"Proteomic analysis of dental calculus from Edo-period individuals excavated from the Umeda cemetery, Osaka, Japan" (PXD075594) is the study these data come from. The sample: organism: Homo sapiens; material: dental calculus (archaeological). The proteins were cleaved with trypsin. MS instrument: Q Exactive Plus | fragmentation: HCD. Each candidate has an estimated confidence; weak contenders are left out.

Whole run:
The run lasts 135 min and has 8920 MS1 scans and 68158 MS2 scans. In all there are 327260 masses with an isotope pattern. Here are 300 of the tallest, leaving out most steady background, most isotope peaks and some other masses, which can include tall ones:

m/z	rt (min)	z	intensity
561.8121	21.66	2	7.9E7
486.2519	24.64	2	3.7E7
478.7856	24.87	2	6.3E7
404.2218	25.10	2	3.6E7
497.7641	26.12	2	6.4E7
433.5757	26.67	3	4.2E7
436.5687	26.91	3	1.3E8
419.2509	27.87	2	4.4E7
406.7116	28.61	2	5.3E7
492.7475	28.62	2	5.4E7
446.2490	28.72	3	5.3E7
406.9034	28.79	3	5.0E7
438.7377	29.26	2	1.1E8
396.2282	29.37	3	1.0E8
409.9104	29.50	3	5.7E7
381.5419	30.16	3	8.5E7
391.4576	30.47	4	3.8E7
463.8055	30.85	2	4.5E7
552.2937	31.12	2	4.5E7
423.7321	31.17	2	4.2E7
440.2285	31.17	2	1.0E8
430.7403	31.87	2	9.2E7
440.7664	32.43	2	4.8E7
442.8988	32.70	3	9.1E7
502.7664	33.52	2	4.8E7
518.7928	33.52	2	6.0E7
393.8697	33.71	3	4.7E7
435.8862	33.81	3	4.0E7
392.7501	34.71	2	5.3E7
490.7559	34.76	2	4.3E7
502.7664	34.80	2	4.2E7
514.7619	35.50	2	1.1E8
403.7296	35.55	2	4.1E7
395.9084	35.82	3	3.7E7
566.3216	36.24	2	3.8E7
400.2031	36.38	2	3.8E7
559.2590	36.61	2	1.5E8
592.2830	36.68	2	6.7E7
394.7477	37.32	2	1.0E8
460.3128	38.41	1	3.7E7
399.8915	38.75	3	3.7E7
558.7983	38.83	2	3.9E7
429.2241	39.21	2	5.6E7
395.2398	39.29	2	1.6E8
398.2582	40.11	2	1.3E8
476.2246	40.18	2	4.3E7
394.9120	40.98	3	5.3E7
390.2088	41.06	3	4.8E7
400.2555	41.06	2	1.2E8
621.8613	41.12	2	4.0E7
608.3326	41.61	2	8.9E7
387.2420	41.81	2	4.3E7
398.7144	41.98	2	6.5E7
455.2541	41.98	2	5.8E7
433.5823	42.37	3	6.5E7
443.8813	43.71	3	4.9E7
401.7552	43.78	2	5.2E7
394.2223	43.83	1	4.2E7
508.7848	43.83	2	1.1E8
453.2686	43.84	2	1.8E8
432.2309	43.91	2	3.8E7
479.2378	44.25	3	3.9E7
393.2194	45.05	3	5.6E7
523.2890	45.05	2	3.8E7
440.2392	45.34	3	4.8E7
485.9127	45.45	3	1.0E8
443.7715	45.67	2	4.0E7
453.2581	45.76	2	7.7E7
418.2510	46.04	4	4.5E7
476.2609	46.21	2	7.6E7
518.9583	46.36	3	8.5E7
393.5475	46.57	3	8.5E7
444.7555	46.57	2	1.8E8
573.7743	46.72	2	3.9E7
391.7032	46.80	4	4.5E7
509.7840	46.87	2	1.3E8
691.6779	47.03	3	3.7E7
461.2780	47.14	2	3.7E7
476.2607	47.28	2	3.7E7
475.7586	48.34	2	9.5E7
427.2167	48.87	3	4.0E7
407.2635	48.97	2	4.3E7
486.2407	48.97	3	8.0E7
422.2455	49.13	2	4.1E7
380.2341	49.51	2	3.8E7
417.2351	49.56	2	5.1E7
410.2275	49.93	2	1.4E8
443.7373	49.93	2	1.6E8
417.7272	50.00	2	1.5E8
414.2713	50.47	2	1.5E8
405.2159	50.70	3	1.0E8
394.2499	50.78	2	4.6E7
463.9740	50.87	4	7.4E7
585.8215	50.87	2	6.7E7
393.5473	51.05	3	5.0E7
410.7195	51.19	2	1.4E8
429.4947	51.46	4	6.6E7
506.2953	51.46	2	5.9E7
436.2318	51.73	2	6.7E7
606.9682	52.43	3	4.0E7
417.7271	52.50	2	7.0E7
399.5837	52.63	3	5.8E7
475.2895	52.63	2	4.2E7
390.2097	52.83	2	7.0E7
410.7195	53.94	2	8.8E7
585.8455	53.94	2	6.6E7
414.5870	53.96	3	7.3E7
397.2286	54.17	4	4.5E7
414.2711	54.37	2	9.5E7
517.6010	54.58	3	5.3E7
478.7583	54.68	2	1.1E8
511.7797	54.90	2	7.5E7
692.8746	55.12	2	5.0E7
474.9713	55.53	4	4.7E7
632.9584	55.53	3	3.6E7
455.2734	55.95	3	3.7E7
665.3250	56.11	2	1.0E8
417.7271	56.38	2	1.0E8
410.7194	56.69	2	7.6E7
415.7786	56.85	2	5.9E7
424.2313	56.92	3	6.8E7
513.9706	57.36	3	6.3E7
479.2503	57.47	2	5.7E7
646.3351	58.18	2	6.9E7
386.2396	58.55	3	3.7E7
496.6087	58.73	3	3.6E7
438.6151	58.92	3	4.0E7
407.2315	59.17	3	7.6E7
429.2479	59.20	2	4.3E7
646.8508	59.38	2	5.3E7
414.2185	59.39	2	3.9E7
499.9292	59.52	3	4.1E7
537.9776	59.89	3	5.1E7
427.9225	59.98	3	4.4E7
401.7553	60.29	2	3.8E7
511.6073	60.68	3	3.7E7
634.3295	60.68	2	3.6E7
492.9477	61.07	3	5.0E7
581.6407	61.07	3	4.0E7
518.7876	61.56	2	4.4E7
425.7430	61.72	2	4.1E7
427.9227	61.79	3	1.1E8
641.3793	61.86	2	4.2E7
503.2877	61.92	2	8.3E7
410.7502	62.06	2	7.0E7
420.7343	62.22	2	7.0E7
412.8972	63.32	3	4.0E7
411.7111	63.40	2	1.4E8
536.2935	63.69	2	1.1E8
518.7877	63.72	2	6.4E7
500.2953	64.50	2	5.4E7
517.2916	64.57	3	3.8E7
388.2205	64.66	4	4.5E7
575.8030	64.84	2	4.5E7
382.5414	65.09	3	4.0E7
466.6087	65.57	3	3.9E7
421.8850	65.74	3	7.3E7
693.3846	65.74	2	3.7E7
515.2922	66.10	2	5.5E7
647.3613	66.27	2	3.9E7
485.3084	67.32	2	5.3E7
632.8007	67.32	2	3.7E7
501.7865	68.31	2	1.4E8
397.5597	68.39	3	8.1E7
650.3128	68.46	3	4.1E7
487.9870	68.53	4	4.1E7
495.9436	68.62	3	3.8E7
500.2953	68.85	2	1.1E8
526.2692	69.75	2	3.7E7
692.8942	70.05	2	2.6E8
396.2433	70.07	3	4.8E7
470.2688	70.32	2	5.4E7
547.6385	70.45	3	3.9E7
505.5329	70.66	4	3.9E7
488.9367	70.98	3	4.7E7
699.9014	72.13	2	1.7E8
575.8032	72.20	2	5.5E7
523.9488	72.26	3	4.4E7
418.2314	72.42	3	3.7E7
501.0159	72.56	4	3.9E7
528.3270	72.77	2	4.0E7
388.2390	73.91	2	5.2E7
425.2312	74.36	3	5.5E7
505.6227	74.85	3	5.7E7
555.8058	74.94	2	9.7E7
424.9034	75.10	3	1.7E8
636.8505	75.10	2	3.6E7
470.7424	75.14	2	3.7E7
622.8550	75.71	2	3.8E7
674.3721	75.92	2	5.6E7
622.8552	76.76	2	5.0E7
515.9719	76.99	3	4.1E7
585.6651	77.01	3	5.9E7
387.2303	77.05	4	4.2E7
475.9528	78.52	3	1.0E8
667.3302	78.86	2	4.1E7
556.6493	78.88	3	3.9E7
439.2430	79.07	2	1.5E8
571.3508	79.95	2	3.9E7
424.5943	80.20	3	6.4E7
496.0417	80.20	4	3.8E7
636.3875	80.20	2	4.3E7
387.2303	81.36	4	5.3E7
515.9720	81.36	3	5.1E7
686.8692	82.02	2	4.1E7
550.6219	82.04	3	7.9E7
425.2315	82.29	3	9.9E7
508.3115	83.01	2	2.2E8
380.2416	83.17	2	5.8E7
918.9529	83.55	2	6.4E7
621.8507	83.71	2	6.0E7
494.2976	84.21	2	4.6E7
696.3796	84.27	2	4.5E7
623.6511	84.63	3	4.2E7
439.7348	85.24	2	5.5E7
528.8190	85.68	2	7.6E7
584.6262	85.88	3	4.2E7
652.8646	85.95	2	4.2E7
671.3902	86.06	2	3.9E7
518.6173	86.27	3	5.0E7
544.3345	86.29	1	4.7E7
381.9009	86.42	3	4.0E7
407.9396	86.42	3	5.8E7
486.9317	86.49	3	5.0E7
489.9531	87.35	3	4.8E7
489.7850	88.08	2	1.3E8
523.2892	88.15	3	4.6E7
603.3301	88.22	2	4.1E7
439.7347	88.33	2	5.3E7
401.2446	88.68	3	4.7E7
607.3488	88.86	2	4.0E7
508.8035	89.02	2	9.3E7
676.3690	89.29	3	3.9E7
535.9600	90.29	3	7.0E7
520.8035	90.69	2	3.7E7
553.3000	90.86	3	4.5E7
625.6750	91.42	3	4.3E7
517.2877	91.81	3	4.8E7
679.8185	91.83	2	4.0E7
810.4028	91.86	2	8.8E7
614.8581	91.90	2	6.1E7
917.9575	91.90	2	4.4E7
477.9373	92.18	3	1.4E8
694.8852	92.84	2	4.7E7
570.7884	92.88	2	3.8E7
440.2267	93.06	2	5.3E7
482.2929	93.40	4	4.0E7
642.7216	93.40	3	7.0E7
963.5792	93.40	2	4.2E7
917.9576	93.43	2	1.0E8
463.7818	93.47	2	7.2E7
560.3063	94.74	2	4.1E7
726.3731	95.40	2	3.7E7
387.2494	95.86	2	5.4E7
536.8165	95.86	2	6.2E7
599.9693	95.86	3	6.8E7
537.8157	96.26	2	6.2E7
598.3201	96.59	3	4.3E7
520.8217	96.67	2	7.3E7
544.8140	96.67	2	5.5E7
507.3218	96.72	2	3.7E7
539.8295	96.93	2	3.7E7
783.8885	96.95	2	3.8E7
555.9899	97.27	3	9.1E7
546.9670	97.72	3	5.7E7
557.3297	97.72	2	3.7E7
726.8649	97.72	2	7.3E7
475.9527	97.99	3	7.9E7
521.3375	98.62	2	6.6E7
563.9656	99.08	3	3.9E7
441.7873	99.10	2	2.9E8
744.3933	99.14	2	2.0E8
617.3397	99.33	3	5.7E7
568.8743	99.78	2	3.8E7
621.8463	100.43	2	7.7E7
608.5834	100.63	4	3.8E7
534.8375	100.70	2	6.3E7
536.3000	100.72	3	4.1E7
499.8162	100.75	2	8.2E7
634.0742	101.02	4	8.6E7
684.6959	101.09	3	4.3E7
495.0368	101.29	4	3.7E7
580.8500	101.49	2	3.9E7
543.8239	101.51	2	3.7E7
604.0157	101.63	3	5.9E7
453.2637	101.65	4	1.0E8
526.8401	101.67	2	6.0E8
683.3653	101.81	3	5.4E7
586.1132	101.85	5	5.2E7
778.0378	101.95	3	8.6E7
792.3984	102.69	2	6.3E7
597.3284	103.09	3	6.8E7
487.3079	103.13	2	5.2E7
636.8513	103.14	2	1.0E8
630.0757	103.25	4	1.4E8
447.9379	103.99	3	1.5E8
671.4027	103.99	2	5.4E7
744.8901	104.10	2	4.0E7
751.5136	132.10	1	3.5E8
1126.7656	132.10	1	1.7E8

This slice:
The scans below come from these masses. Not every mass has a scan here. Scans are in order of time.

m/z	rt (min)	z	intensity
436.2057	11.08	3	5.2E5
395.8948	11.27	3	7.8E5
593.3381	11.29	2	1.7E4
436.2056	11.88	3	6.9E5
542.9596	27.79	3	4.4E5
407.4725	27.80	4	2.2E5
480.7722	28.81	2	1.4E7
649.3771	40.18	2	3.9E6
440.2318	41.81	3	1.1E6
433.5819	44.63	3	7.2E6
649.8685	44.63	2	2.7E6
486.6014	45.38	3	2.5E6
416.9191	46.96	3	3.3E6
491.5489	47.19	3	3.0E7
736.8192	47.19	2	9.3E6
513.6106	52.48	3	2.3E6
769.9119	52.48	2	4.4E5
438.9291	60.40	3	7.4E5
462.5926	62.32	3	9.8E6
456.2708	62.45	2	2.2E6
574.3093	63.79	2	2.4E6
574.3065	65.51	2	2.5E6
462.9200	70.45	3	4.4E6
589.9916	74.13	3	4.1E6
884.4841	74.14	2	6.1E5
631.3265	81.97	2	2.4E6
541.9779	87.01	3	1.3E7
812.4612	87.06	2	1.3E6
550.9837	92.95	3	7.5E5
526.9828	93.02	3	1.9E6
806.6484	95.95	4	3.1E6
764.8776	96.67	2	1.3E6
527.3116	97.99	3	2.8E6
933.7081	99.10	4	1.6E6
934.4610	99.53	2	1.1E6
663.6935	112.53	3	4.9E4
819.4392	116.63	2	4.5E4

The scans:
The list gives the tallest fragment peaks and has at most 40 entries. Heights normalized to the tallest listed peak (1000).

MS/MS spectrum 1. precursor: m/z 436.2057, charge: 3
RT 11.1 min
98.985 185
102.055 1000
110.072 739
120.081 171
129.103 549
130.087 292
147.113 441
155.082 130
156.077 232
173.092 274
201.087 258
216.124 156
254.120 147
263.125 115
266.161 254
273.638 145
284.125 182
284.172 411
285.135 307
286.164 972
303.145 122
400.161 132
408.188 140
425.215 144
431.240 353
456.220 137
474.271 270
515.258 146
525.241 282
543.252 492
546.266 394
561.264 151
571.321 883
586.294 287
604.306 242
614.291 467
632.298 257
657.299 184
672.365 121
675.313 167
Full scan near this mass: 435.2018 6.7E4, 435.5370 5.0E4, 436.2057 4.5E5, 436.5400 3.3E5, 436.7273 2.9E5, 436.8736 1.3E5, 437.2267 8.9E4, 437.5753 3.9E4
Fragment assignments: a1 102.055; Imm-H 110.072; Imm-F 120.081; y1-H2O 129.103; y1-NH3 130.087; y1 147.113; internal-AE-CO 173.092; internal-AE 201.087; y3^2 216.124; y2-H2O 266.161; y4^2 273.638; y2 284.172; internal-FH 285.135; internal-N(deam)FH 400.161; y7-H2O^2 408.188; y3 431.240; b4-H2O 456.220; b5-H2O 543.252; y4 546.266; b5 561.264; a6 604.306; b6-H2O 614.291; b6 632.298; y5-H2O 657.299; y5 675.313
Possible identities:
1. ESRTSAEN(deam)FHK | 0.99

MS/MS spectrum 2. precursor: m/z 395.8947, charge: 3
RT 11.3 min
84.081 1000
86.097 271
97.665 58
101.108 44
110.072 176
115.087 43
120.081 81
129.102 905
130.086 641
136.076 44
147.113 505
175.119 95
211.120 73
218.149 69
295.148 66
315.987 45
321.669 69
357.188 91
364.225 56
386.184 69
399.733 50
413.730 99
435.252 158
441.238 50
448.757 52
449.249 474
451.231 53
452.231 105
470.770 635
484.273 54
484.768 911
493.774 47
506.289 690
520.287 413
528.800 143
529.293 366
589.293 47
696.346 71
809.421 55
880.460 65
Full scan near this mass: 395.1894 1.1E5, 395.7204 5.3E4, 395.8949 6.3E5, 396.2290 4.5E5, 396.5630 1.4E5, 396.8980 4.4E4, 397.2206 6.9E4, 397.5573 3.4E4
Fragment assignments: Imm-K-NH3 84.081; Imm-L/I 86.097; Imm-K 101.108; y1-H2O 129.102; y1-NH3 130.086; y1 147.113; b2-NH3 211.120; y2 218.149; b5^2 321.669; b3 357.188; b7^2 413.730; b8^2 449.249; b9^2 484.768; b10^2 520.287; b6-NH3 696.346; b7-NH3 809.421; b8-NH3 880.460
Possible identities:
1. AREERALAAAK | 0.99

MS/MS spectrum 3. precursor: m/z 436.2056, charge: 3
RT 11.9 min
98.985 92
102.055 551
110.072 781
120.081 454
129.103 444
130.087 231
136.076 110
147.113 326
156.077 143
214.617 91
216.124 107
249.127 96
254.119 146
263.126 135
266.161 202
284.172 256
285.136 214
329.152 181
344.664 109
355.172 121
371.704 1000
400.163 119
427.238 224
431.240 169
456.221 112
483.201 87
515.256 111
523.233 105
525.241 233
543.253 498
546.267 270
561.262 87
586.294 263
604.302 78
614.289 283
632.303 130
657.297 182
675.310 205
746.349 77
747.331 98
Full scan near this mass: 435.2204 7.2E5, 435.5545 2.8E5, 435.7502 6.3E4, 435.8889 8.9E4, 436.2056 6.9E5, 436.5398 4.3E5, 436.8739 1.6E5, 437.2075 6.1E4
Same precursor as scan 1. Recurring here: that scan's b5, b6, y1, y2, y3, y3^2, y4 and y5.
Fragment assignments: a1 102.055; Imm-H 110.072; Imm-F 120.081; y1-H2O 129.103; y1-NH3 130.087; y1 147.113; y3^2 216.124; y2-H2O 266.161; y2 284.172; internal-FH 285.136; y5-H2O^2 329.152; b3-H2O 355.172; internal-N(deam)FH 400.163; y3 431.240; b4-H2O 456.221; b5-H2O 543.253; y4 546.267; b5 561.262; a6 604.302; b6-H2O 614.289; b6 632.303; y5-H2O 657.297; y5 675.310; y6 746.349
Possible identities:
1. ESRTSAEN(deam)FHK | 0.99

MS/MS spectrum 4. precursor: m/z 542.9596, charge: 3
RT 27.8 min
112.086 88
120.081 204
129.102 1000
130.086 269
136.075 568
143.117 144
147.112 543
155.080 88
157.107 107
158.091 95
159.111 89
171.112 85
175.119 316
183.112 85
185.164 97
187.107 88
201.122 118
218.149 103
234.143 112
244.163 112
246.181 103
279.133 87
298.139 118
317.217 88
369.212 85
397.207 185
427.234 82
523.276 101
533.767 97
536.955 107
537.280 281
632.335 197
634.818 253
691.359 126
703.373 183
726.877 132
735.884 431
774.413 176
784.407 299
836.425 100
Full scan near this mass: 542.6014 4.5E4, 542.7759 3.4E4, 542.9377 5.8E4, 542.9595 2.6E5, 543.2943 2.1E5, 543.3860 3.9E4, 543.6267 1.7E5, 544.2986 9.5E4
Fragment assignments: Imm-R-NH3 112.086; y1-H2O 157.107; y1-NH3 158.091; y1 175.119; b8^2 427.234; precursor-H2O^3 536.955; precursor-NH3^3 537.280; y6 632.335; b13^2 634.818; b14^2 691.359; y7 703.373; b15^2 726.877; y15^2 735.884; y8 774.413; b8-NH3 836.425
Possible identities:
1. RPTRAAAEAAGSELAR | 0.99

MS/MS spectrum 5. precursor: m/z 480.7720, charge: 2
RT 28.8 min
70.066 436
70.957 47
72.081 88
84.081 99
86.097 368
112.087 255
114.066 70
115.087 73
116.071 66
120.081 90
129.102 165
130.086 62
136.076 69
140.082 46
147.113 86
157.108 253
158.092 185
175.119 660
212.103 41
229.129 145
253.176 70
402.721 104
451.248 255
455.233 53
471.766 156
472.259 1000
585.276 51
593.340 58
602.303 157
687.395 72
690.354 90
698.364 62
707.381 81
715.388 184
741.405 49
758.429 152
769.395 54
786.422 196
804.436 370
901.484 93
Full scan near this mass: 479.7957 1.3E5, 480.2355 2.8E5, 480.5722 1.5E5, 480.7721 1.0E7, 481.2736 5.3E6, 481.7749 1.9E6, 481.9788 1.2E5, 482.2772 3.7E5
Fragment assignments: Imm-P 70.066; Imm-L/I 86.097; Imm-R-NH3 112.087; Imm-F 120.081; y1-H2O 157.108; y1-NH3 158.092; y1 175.119; internal-PN 212.103; y2-NH3 229.129; y7^2 402.721; b4 455.233; precursor-H2O^2 471.766; precursor-NH3^2 472.259; b5-NH3 585.276; y5 593.340; b5 602.303; a6 687.395; y6-NH3 690.354; b6-NH3 698.364; y6 707.381; b6 715.388; a7 758.429; b7-NH3 769.395; b7 786.422; y7 804.436
Possible identities:
1. RPNSFLAR | 0.99

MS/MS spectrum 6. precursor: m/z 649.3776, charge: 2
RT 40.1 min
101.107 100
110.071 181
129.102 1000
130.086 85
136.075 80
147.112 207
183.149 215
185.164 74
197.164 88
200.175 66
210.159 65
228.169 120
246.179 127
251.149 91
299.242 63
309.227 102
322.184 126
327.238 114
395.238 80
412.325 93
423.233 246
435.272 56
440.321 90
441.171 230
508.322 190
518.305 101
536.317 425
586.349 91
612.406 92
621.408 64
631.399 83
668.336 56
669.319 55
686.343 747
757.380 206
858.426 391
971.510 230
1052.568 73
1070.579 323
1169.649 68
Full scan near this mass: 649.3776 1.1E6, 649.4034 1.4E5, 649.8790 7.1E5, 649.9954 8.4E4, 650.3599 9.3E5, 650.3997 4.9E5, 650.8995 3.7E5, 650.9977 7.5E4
Fragment assignments: a1 101.107; y1-H2O 129.102; y1-NH3 130.086; y1 147.112; a2 200.175; b2-H2O 210.159; b2 228.169; y2 246.179; a3 299.242; b3-H2O 309.227; b3 327.238; a4 412.325; b4 440.321; internal-PGGND 441.171; b6 612.406; y7-H2O 668.336; y7-NH3 669.319; y7 686.343; y8 757.380; y9 858.426; y10 971.510; b11 1052.568; y11 1070.579; y12 1169.649
Possible identities:
1. KVVITAPGGNDVK | 0.99

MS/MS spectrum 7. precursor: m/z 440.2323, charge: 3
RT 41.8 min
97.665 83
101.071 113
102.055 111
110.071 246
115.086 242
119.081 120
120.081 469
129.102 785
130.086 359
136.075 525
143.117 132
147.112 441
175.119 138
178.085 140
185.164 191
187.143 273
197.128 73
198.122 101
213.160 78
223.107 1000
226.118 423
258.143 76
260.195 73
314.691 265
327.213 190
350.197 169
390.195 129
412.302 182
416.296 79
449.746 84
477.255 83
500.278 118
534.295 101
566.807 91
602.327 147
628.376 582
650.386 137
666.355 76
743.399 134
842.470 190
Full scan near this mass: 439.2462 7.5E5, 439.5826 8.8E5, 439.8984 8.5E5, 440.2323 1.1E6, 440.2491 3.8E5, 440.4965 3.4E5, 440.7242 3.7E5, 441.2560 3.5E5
Fragment assignments: Imm-Q 101.071; Imm-E 102.055; y1-H2O 129.102; y1-NH3 130.086; Imm-Y 136.075; y1 147.112; internal-PQ-CO 198.122; a2 223.107; internal-PQ 226.118; y5^2 314.691; y8-NH3^2 477.255; y9^2 534.295; y5 628.376; y6 743.399; y7 842.470
Possible identities:
1. SYPQVDPERVK with an M+1 precursor | 0.99

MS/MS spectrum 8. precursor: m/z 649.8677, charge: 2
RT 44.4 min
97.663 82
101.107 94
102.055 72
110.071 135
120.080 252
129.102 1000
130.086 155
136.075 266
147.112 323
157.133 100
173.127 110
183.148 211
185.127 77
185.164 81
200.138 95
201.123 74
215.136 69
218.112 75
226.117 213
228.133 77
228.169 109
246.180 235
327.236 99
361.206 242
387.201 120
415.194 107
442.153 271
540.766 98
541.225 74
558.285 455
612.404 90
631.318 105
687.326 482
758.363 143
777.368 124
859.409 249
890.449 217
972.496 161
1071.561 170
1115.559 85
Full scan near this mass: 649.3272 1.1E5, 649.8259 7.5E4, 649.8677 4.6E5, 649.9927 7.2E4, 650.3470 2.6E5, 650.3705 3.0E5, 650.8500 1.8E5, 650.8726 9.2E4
Relative to scan 6, this peptide measures about 0.98 Da heavier. Shared peaks include that scan's b2, b3, b6, y1 and y2. Shifted by that mass: that scan's y7 to 687.326, y8 to 758.363, y9 to 859.409, y10 to 972.496, y11 to 1071.561.
Fragment assignments: a1 101.107; y1-H2O 129.102; y1-NH3 130.086; y1 147.112; internal-APG 226.117; b2 228.169; y2 246.180; b3 327.236; y3 361.206; internal-PGGN(deam)D 442.153; internal-PGGN(deam)DV 541.225; b6 612.404; y7 687.326; y8 758.363; y9 859.409; y10 972.496; y11 1071.561
Possible identities:
1. KVVITAPGGN(deam)DVK | 0.95

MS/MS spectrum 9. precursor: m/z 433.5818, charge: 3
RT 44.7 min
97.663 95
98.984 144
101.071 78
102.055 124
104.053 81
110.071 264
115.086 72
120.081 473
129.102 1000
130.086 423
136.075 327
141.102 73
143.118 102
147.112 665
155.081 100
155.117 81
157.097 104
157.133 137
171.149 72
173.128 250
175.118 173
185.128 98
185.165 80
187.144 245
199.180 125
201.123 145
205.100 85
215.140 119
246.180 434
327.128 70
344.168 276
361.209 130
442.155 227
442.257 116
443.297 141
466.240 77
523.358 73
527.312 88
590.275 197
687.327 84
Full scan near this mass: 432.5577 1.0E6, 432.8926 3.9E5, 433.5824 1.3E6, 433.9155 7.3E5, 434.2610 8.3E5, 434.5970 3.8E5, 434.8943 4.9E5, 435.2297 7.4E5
The same neutral mass as scan 8, at another charge and at about the same time. The peaks in common include scan 8's y1, y2, y3 and y7.
Fragment assignments: y1-H2O 129.102; y1-NH3 130.086; y1 147.112; b3-H2O^2 155.117; y2 246.180; internal-PGGN(deam) 327.128; y7^2 344.168; y3 361.209; internal-PGGN(deam)D 442.155; b5-H2O 523.358; y6 590.275; y7 687.327
Possible identities:
1. KVVITAPGGN(deam)DVK | 0.85

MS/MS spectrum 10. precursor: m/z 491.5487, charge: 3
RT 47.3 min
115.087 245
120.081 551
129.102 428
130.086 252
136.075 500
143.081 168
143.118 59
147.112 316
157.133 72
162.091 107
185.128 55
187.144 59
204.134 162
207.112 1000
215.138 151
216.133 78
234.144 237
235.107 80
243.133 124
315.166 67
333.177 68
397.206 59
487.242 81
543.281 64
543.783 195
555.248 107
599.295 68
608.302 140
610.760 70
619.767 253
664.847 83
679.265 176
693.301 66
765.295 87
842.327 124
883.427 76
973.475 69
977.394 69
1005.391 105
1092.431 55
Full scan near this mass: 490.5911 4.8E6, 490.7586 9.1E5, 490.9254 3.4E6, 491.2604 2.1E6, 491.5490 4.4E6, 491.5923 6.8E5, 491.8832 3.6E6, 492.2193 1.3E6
Fragment assignments: Imm-F 120.081; y1-H2O 129.102; y1-NH3 130.086; Imm-Y 136.075; y1 147.112; a2 207.112; y2-H2O 216.133; y2 234.144; b2 235.107; y3 397.206; y8^2 555.248; y9-H2O^2 610.760; y9^2 619.767; y10^2 693.301
Possible identities:
1. SFEDRYDYYSK | 0.99

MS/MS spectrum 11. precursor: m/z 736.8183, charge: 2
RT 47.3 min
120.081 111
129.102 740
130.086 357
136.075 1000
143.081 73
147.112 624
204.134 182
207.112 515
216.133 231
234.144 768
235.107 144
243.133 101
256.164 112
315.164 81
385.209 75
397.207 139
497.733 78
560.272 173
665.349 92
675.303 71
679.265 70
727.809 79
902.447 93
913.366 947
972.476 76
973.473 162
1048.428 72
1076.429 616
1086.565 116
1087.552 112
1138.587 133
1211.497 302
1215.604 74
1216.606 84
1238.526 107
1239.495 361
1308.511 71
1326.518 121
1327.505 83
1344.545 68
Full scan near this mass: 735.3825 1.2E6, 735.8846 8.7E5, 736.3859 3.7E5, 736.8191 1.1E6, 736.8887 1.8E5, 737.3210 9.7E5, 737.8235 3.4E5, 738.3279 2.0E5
Same neutral mass as scan 10, in a different charge state and at about the same time. Recurring here: that scan's b2, y1, y2 and y3.
Fragment assignments: Imm-F 120.081; y1-H2O 129.102; y1-NH3 130.086; Imm-Y 136.075; y1 147.112; a2 207.112; y2-H2O 216.133; y2 234.144; b2 235.107; y3 397.207; y7^2 497.733; y4 560.272; y5 675.303; precursor-H2O^2 727.809; b7 913.366; a8 1048.428; b8 1076.429; a9 1211.497; y9 1238.526; b9 1239.495; b10-H2O 1308.511; b10 1326.518
Possible identities:
1. SFEDRYDYYSK | 0.99

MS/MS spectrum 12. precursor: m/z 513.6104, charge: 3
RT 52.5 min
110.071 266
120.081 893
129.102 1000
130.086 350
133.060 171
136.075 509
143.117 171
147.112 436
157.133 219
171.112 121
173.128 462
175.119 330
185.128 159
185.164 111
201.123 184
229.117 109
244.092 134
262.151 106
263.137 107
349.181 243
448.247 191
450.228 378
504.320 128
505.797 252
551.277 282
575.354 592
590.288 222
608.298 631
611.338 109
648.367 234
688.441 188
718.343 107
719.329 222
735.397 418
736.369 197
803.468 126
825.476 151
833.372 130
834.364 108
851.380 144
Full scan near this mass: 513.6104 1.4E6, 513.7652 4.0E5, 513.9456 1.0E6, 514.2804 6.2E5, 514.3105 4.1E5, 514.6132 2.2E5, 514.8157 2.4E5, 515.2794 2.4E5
Fragment assignments: Imm-Y 136.075; internal-LA-CO 157.133; y1 175.119; internal-LA 185.128; internal-ID-CO 201.123; internal-ID 229.117; internal-DQ 244.092; y2 262.151; internal-YV 263.137; y3 349.181; y4 450.228; b4 504.320; y5 551.277; b5 575.354; y6-H2O 590.288; y6 608.298; b6 688.441; y7-H2O 718.343; y7-NH3 719.329; y7 736.369; b7 803.468; y8-H2O 833.372; y8-NH3 834.364; y8 851.380
Possible identities:
1. KYVLAIDQGTTSSR | 0.85
2. KYVIALDQGTTSSR | 0.15
Leucine and isoleucine cannot be told apart here.

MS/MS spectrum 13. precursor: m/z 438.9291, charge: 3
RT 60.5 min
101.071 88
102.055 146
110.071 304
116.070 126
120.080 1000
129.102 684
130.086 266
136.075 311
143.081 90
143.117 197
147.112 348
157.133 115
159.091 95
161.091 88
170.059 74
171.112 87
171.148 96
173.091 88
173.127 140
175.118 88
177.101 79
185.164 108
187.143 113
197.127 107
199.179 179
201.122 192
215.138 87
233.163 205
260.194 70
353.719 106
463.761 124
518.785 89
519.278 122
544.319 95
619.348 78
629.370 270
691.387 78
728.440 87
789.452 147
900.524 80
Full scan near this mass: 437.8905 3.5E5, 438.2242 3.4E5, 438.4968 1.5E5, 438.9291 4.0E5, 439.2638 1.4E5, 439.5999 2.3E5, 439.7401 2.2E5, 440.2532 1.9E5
Fragment assignments: y1-H2O 129.102; y1-NH3 130.086; y1 147.112; a2 161.091; y6 629.370; y7 728.440; y9 900.524
Possible identities:
1. STLITAVSAARPK | 0.75

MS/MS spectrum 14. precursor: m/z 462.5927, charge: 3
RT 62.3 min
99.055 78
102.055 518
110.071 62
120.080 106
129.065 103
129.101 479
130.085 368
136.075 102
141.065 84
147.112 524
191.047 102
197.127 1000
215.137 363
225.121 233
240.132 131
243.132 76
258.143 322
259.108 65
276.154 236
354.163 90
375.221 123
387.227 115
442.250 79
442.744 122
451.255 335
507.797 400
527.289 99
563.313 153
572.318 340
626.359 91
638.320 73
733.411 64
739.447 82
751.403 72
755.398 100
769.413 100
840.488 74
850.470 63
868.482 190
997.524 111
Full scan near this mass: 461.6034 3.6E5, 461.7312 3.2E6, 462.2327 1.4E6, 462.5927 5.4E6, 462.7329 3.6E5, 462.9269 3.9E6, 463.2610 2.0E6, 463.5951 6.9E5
Fragment assignments: a1 102.055; y1-H2O 129.101; y1-NH3 130.085; y1 147.112; a2 215.137; b2-H2O 225.121; b2 243.132; y2-H2O 258.143; y2 276.154; b3-H2O 354.163; y3 375.221; y6^2 387.227; y7-H2O^2 442.250; y7-NH3^2 442.744; y7^2 451.255; y8^2 507.797; internal-EIQR 527.289; y9-H2O^2 563.313; y9^2 572.318; b6-H2O 751.403; b6 769.413
Possible identities:
1. ELEIQREIVEK | 0.99

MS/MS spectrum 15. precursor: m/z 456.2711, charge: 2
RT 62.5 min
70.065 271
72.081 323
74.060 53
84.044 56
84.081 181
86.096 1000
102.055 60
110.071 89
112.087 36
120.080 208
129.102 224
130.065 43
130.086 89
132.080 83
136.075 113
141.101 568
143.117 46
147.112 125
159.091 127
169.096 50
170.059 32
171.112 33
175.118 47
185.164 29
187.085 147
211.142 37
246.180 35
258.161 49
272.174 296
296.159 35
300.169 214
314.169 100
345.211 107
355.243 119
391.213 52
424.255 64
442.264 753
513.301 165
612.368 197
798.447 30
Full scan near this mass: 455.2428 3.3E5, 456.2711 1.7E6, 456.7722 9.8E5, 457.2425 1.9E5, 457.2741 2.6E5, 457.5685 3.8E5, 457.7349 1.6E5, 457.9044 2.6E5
Fragment assignments: Imm-P 70.065; Imm-V 72.081; Imm-T 74.060; Imm-K-NH3 84.081; Imm-L/I 86.096; y1-H2O 129.102; y1-NH3 130.086; internal-AP-CO 141.101; internal-VA-CO 143.117; y1 147.112; Imm-W 159.091; internal-AP 169.096; internal-VA 171.112; a2 272.174; internal-PPT 296.159; b2 300.169; y3 345.211; y7-NH3^2 391.213; y4-H2O 424.255; y4 442.264; y5 513.301; y6 612.368; y7 798.447
Possible identities:
1. LWVAPPTK | 0.99

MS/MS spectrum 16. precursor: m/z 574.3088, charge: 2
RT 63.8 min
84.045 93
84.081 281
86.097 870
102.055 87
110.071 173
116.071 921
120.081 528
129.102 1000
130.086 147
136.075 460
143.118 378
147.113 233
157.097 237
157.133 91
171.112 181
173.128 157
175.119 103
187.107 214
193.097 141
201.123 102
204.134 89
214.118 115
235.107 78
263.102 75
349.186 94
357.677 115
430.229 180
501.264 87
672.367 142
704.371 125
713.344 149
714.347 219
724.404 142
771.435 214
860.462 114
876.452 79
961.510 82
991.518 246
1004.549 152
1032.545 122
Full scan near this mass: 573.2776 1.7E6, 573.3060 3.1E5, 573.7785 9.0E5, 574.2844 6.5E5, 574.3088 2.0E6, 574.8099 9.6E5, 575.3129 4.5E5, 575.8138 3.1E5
Fragment assignments: Imm-L/I 86.097; y1 116.071; a2 129.102; Imm-Y 136.075; b2 157.097; y2 187.107; b3 214.118; y6 672.367; y7 771.435; b8 860.462; b9 961.510; y9 991.518; a10 1004.549; b10 1032.545
Possible identities:
1. GVGYVLRDTAP | 0.99

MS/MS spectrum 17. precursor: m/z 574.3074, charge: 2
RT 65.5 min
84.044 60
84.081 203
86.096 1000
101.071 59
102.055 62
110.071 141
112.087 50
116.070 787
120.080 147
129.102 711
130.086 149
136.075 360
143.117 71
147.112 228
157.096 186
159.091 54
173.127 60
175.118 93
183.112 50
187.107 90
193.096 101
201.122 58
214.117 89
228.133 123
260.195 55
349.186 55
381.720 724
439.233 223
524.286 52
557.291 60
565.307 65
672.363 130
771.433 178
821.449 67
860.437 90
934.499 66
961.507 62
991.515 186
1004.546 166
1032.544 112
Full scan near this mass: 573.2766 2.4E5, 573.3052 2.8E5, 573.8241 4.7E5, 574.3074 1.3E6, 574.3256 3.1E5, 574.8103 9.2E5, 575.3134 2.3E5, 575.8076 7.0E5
Same precursor as scan 16, but 2 min later. Recurring here: that scan's b3, b9, b10, y1, y2, y6, y7 and y9.
Fragment assignments: Imm-L/I 86.096; Imm-R-NH3 112.087; y1 116.070; a2 129.102; Imm-Y 136.075; b2 157.096; y2 187.107; b3 214.117; y6 672.363; y7 771.433; y8 934.499; b9 961.507; y9 991.515; a10 1004.546; b10 1032.544
Possible identities:
1. GVGYVLRDTAP | 0.99

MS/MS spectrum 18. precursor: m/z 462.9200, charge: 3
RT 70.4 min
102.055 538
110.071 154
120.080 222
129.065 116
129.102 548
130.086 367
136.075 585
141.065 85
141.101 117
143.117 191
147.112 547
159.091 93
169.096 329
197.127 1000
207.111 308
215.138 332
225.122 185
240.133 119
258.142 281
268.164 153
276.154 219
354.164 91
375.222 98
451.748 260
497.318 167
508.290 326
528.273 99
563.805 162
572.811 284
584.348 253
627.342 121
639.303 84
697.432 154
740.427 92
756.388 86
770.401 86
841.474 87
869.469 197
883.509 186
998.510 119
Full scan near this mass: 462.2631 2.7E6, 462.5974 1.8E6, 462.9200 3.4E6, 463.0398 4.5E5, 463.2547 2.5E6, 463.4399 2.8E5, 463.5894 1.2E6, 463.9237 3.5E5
Against scan 14, this peptide measures about 0.98 Da heavier. Shared peaks include scan 14's y1, y2 and y3. Shifted by that mass, divided by the ion's charge: scan 14's b6 to 770.401, y7^2 to 451.748, y8^2 to 508.290, y9^2 to 572.811.
Fragment assignments: a1 102.055; y1-H2O 129.102; y1-NH3 130.086; y1 147.112; a2 215.138; b2-H2O 225.122; y2-H2O 258.142; y2 276.154; b3-H2O 354.164; y3 375.222; y7^2 451.748; y8^2 508.290; internal-EIQ(deam)R 528.273; y9-H2O^2 563.805; y9^2 572.811; b6 770.401
Possible identities:
1. ELEIQ(deam)REIVEK | 0.95

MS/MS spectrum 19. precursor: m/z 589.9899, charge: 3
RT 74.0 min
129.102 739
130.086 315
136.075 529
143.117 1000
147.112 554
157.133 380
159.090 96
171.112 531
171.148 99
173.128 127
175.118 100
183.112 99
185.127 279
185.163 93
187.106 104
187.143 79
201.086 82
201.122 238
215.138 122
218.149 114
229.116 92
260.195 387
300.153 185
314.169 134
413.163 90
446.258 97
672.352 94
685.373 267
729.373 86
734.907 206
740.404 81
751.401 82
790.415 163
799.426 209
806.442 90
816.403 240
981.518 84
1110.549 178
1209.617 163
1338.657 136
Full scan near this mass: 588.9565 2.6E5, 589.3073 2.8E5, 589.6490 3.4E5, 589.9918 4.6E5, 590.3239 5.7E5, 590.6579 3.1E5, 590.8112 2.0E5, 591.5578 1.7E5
Fragment assignments: y1-H2O 129.102; y1-NH3 130.086; a2 143.117; y1 147.112; b2 171.112; internal-VS 187.106; internal-EA 201.086; internal-EV-CO 201.122; internal-EV 229.116; y2 260.195; b3 300.153; internal-PEAD 413.163; y4 446.258; y6 672.352; y13^2 685.373; y7 729.373; y14^2 734.907; b7 740.404; y15-H2O^2 790.415; y15^2 799.426; y8 816.403
Possible identities:
1. GLEVGQRIVSGPEADIK | 0.99

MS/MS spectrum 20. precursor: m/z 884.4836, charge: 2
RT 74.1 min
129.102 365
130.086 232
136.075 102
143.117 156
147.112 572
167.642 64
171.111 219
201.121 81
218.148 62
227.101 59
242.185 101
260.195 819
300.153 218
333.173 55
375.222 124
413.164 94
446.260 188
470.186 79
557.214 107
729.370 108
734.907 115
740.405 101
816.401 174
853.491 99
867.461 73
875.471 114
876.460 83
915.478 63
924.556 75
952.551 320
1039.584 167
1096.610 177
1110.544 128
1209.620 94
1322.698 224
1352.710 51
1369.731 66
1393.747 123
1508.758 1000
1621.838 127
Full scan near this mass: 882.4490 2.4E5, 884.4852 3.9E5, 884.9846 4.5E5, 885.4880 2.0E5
The same neutral mass as scan 19, at another charge and at about the same time. The peaks in common include that scan's b3, b7, y1, y2, y4, y7, y8 and y14^2.
Fragment assignments: y1-H2O 129.102; y1-NH3 130.086; a2 143.117; y1 147.112; b2 171.111; internal-PE 227.101; y2-H2O 242.185; y2 260.195; b3 300.153; y3 375.222; internal-PEAD 413.164; y4 446.260; y7 729.370; y14^2 734.907; b7 740.405; y8 816.401; b8 853.491; precursor-H2O^2 875.471; y9 915.478; a9 924.556; b9 952.551; b10 1039.584; b11 1096.610; b13 1322.698; y13-NH3 1352.710; y13 1369.731; b14 1393.747; b15 1508.758; b16 1621.838
Possible identities:
1. GLEVGQRIVSGPEADIK | 0.99

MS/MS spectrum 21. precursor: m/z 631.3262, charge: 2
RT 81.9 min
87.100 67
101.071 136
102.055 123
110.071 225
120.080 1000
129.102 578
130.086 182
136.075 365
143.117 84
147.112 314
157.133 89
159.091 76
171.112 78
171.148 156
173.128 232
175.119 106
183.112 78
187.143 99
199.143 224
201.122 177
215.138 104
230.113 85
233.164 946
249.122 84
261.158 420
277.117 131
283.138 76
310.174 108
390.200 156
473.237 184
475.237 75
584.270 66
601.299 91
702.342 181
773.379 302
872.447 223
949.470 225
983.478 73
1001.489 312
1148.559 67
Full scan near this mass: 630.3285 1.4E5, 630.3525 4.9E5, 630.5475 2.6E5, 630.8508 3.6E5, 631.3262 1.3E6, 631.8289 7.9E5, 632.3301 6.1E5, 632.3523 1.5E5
Fragment assignments: Imm-Q 101.071; Imm-E 102.055; Imm-F 120.080; y1-H2O 129.102; y1-NH3 130.086; Imm-Y 136.075; internal-VA-CO 143.117; y1 147.112; internal-VA 171.112; internal-TQ 230.113; a2 233.164; internal-FE-CO 249.122; b2 261.158; internal-FE 277.117; y2 310.174; b3 390.200; y3 473.237; y4-NH3 584.270; y4 601.299; y5 702.342; y6 773.379; y7 872.447; y8-H2O 983.478; y8 1001.489; y9 1148.559
Possible identities:
1. LFEVATQYYK | 0.99

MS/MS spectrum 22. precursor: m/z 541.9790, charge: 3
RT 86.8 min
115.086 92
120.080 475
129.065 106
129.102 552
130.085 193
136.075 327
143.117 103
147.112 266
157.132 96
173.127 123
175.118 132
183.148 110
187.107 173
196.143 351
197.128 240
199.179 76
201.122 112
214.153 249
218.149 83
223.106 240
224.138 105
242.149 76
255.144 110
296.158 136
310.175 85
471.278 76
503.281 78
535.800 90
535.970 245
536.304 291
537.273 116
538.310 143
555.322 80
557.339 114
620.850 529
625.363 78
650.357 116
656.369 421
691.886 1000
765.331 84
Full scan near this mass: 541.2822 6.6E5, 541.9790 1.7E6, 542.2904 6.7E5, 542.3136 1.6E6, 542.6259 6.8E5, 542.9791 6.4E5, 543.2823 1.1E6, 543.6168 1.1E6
Fragment assignments: internal-AG 129.065; y1 175.118; a2 214.153; b2-H2O 224.138; b2 242.149; y2-NH3 255.144; b3-NH3 296.158; y8^2 471.278; y9^2 535.800; precursor-H2O^3 535.970; precursor-NH3^3 536.304; y5 557.339; y11^2 620.850; y12^2 656.369; y13^2 691.886
Possible identities:
1. QIAAGIERVEATLPR | 0.99

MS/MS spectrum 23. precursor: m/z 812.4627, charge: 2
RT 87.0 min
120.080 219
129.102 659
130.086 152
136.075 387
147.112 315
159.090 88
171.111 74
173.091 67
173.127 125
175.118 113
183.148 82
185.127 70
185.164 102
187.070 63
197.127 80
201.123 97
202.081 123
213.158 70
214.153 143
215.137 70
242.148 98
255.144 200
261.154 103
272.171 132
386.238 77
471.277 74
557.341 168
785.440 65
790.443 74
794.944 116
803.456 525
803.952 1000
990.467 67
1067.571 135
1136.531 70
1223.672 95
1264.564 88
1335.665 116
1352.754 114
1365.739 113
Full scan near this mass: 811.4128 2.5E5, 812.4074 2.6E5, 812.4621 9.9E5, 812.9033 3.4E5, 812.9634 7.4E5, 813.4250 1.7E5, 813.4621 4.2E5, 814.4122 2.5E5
The same neutral mass as scan 22, at another charge and at about the same time. Recurring here: scan 22's b2, y1, y5 and y8^2.
Fragment assignments: internal-GI 171.111; internal-AT 173.091; y1 175.118; internal-IA 185.127; internal-TL-H2O 197.127; a2 214.153; internal-TL 215.137; b2 242.148; y2-NH3 255.144; y2 272.171; y8^2 471.277; y5 557.341; y7 785.440; precursor-H2O^2 803.456; precursor-NH3^2 803.952; b10 1067.571; y11-NH3 1223.672; b13 1352.754; y13-NH3 1365.739
Possible identities:
1. QIAAGIERVEATLPR | 0.90

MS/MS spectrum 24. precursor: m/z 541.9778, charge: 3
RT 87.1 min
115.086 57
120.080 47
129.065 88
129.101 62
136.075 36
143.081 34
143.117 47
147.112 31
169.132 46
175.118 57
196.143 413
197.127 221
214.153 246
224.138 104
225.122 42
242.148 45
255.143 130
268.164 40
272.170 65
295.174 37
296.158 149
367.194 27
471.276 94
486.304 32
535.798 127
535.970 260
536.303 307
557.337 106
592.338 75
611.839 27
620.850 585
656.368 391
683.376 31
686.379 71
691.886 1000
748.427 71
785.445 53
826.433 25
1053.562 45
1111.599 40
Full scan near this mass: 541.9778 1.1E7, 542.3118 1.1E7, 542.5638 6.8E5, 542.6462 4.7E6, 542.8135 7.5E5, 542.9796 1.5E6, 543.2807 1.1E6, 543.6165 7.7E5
The same neutral mass as scan 23, at another charge and at about the same time. Shared peaks include scan 23's b2, y1, y2, y5, y7 and y8^2.
Fragment assignments: internal-AA-CO 115.086; internal-AG 129.065; internal-AA 143.081; y1 175.118; a2 214.153; b2-H2O 224.138; b2-NH3 225.122; b2 242.148; y2-NH3 255.143; y2 272.170; b3-H2O 295.174; b3-NH3 296.158; b4-NH3 367.194; y8^2 471.276; y4 486.304; y9^2 535.798; precursor-H2O^3 535.970; precursor-NH3^3 536.303; y5 557.337; y10^2 592.338; y11-H2O^2 611.839; y11^2 620.850; y12^2 656.368; y6 686.379; y13^2 691.886; y14^2 748.427; y7 785.445; y9-NH3 1053.562
Possible identities:
1. QIAAGIERVEATLPR | 0.99

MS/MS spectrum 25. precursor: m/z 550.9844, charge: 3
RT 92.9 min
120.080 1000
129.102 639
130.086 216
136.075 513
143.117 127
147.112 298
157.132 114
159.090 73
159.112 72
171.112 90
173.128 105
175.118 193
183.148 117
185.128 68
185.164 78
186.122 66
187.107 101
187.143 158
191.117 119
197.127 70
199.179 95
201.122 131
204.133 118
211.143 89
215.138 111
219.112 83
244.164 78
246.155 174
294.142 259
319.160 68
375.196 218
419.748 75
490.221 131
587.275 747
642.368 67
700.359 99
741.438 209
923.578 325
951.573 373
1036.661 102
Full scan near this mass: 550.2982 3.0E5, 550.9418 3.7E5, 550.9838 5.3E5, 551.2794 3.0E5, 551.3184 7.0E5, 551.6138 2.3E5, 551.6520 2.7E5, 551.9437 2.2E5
Fragment assignments: Imm-F 120.080; y1 175.118; internal-PI-CO 183.148; a2 191.117; internal-VP 197.127; internal-PI 211.143; b2 219.112; y2 246.155; y5^2 294.142; y3 375.196; b8^2 419.748; y4 490.221; y5 587.275; b6 642.368; y6 700.359; b7 741.438; a9 923.578; b9 951.573
Possible identities:
1. AFAPRVVPIIPDEAR | 0.99

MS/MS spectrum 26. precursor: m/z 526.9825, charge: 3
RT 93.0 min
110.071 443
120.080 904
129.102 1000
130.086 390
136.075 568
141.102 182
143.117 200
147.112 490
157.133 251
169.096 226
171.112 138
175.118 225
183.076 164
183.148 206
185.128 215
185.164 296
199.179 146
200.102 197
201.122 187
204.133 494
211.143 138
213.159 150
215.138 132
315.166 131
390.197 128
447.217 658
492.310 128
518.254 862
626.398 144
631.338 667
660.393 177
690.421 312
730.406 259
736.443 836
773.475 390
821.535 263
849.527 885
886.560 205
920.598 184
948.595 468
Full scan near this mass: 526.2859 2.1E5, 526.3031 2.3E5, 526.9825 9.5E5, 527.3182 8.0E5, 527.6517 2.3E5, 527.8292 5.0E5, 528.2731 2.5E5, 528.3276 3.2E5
Fragment assignments: y1-H2O 129.102; y1-NH3 130.086; y1 147.112; internal-LA-CO 157.133; b2-NH3 183.076; internal-LA 185.128; internal-VL-CO 185.164; b2 200.102; y2 204.133; internal-VL 213.159; y3-H2O 315.166; y4 390.197; y5 447.217; y6 518.254; y7 631.338; y14^2 690.421; y8 730.406; b7 736.443; a8 821.535; b8 849.527; a9 920.598; b9 948.595
Possible identities:
1. AQPRVLAIVLAGGEGK | 0.99

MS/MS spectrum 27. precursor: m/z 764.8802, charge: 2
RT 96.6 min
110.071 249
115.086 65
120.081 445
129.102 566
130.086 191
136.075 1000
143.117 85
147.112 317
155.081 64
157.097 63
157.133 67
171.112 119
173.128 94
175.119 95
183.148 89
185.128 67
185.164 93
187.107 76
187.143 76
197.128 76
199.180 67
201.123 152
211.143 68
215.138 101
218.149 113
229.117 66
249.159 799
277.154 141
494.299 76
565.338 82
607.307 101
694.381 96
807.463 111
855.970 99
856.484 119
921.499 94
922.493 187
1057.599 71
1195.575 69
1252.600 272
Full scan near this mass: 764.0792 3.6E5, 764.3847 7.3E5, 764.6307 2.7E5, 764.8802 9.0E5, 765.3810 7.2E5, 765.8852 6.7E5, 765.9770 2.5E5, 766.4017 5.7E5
Fragment assignments: y1-H2O 129.102; y1-NH3 130.086; Imm-Y 136.075; internal-IG-CO 143.117; y1 147.112; internal-LA-CO 157.133; internal-IG 171.112; internal-LA 185.128; y2-NH3 201.123; y2 218.149; internal-DL 229.117; a2 249.159; b2 277.154; y4 494.299; y5 565.338; y6 694.381; y7 807.463; y8 922.493; y11 1195.575; y12 1252.600
Possible identities:
1. YIGGSEDLEAYLAK | 0.99

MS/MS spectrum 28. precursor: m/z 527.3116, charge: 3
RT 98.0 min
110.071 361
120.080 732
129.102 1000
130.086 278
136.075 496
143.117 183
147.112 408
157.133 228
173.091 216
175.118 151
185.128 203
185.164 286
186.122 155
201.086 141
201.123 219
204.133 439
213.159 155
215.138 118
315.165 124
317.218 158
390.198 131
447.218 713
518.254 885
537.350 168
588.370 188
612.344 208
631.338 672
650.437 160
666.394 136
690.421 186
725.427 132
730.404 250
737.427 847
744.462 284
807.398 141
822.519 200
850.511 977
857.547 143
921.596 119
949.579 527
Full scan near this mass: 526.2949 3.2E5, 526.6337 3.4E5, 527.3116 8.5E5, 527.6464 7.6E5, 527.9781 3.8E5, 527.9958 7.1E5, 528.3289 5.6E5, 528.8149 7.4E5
Relative to scan 26, the neutral mass is about 0.99 Da heavier. The peaks in common include that scan's y1, y2, y4, y5, y6, y7, y8 and y14^2. Moved by the same mass: scan 26's b2 to 201.086, b7 to 737.427, b8 to 850.511, b9 to 949.579.
Fragment assignments: y1-H2O 129.102; y1-NH3 130.086; y1 147.112; internal-LA-CO 157.133; a2 173.091; internal-LA 185.128; internal-VL-CO 185.164; y2-H2O 186.122; b2 201.086; y2 204.133; internal-VL 213.159; y3-H2O 315.165; y4 390.198; y5 447.218; y6 518.254; internal-PRVLA 537.350; y7 631.338; b6 666.394; y14^2 690.421; y8 730.404; b7 737.427; a8 822.519; b8 850.511; b9 949.579
Possible identities:
1. AQ(deam)PRVLAIVLAGGEGK | 0.98

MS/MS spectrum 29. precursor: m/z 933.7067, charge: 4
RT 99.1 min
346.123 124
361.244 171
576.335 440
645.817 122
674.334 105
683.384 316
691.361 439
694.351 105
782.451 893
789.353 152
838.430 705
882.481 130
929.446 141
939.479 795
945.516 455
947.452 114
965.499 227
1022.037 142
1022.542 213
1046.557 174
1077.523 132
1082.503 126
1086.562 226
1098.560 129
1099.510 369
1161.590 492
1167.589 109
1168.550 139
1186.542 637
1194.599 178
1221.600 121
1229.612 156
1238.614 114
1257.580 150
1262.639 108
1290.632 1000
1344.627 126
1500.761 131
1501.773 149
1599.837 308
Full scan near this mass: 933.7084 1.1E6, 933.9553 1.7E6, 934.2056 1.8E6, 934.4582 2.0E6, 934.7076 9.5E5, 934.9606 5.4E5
Fragment assignments: internal-TDE 346.123; y3 361.244; y5 576.335; b12^2 645.817; y6-NH3 674.334; b7 683.384; y6 691.361; b13^2 694.351; b8 782.451; y7 838.430; precursor-NH3^4 929.446; y8 939.479; b9 945.516; b18^2 965.499; b19^2 1022.037; b19^2 13C 1022.542; b10 1046.557; b20^2 1086.562; y9 1099.510; b11 1161.590; y10 1186.542; b22^2 1194.599; b23-NH3^2 1229.612; y11 1257.580; a12 1262.639; b12 1290.632; b14 1500.761; b14 13C 1501.773; b15 1599.837
Possible identities:
1. AADGRVLVYTDEPLVSKDIETDSASC(cam)TFDSQLTK | 0.99

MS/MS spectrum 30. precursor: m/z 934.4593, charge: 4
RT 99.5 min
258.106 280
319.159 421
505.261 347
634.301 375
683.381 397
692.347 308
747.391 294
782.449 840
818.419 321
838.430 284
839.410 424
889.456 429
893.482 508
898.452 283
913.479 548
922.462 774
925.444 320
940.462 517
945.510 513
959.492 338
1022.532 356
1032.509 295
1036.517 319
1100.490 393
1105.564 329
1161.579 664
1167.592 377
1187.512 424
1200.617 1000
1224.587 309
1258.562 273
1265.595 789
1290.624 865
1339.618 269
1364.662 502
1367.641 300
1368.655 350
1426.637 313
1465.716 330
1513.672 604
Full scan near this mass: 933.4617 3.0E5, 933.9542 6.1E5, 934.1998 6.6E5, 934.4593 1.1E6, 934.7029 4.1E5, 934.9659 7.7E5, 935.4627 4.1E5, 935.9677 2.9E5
Fragment assignments: b3 258.106; b7 683.381; y6 692.347; b8 782.449; y7 839.410; y8-H2O 922.462; y8 940.462; b9 945.510; y9 1100.490; b11 1161.579; y10 1187.512; y11 1258.562; b12 1290.624
Possible identities:
1. AADGRVLVYTDEPLVSKDIETDSASC(cam)TFDSQ(deam)LTK with an M+2 precursor | 0.90

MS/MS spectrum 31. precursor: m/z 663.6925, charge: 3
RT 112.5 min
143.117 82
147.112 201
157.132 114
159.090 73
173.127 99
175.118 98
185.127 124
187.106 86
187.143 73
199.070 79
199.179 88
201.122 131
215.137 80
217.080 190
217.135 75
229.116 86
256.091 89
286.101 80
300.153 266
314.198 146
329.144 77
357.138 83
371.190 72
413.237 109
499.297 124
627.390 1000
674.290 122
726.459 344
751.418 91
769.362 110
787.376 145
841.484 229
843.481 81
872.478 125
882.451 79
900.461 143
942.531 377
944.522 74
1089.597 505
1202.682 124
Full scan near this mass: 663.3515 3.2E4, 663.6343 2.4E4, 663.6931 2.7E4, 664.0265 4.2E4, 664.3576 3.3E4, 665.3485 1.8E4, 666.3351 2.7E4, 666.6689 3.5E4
Fragment assignments: y1 147.112; internal-AL-CO 157.132; internal-AL 185.127; b2-H2O 199.070; y2-NH3 201.122; b2 217.080; internal-DL 229.116; b3-H2O 286.101; internal-LAD 300.153; y6^2 314.198; b4-H2O 357.138; internal-ALAD 371.190; internal-LADL 413.237; y6 627.390; b7 674.290; y7 726.459; y14^2 751.418; b8-H2O 769.362; b8 787.376; y8 841.484; y16^2 843.481; b9-H2O 882.451; b9 900.461; y9 942.531; y10 1089.597; y11 1202.682
Possible identities:
1. TN(deam)SALADLIFTDVPGRVAK | 0.98

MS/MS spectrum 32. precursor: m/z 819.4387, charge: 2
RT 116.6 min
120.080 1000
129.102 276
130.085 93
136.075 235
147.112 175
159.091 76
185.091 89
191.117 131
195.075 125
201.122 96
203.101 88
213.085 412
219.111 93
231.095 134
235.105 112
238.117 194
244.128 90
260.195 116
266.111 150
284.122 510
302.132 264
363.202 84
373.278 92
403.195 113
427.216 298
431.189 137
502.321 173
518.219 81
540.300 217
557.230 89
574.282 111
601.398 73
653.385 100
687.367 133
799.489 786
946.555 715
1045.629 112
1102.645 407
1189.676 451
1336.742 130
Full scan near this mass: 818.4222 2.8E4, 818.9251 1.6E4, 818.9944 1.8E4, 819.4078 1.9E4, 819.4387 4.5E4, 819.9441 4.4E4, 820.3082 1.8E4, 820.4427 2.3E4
Fragment assignments: Imm-F 120.080; y1-H2O 129.102; y1-NH3 130.085; y1 147.112; internal-AF-CO 191.117; internal-TV 201.122; a2 203.101; b2-H2O 213.085; internal-AF 219.111; b2 231.095; internal-FS 235.105; internal-SGV 244.128; y2 260.195; b3-H2O 284.122; b3 302.132; y3 373.278; internal-PTVE 427.216; b4-H2O 431.189; y4 502.321; b5-H2O 518.219; internal-PTVEI 540.300; internal-PTVEIL 653.385; y7 799.489; y8 946.555; y9 1045.629; y10 1102.645; y11 1189.676; y12 1336.742
Possible identities:
1. ETAFSGVFPTVEILK | 0.90

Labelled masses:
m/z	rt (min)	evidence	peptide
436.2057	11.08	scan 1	ESRTSAEN(deam)FHK
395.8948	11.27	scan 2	AREERALAAAK
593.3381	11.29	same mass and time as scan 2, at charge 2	AREERALAAAK
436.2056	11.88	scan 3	ESRTSAEN(deam)FHK
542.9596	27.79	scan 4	RPTRAAAEAAGSELAR
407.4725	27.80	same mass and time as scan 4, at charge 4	RPTRAAAEAAGSELAR
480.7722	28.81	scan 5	RPNSFLAR
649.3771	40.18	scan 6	KVVITAPGGNDVK
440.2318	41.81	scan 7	SYPQVDPERVK with an M+1 precursor
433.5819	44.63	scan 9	KVVITAPGGN(deam)DVK
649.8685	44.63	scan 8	KVVITAPGGN(deam)DVK
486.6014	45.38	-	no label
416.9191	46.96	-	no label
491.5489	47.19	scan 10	SFEDRYDYYSK
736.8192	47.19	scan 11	SFEDRYDYYSK
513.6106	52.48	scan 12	KYVLAIDQGTTSSR
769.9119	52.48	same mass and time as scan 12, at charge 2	KYVLAIDQGTTSSR
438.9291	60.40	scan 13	STLITAVSAARPK (uncertain)
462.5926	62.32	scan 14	ELEIQREIVEK
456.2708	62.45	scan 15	LWVAPPTK
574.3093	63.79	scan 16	GVGYVLRDTAP
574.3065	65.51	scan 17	GVGYVLRDTAP
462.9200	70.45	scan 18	ELEIQ(deam)REIVEK
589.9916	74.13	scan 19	GLEVGQRIVSGPEADIK
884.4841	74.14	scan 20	GLEVGQRIVSGPEADIK
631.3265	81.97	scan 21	LFEVATQYYK
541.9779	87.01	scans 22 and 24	QIAAGIERVEATLPR
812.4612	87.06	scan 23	QIAAGIERVEATLPR
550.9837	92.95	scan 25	AFAPRVVPIIPDEAR
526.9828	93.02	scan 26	AQPRVLAIVLAGGEGK
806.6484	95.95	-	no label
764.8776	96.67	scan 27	YIGGSEDLEAYLAK
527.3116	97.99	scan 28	AQ(deam)PRVLAIVLAGGEGK
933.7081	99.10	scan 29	AADGRVLVYTDEPLVSKDIETDSASC(cam)TFDSQLTK
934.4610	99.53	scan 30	AADGRVLVYTDEPLVSKDIETDSASC(cam)TFDSQ(deam)LTK with an M+2 precursor
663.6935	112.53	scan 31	TN(deam)SALADLIFTDVPGRVAK
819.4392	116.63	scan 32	ETAFSGVFPTVEILK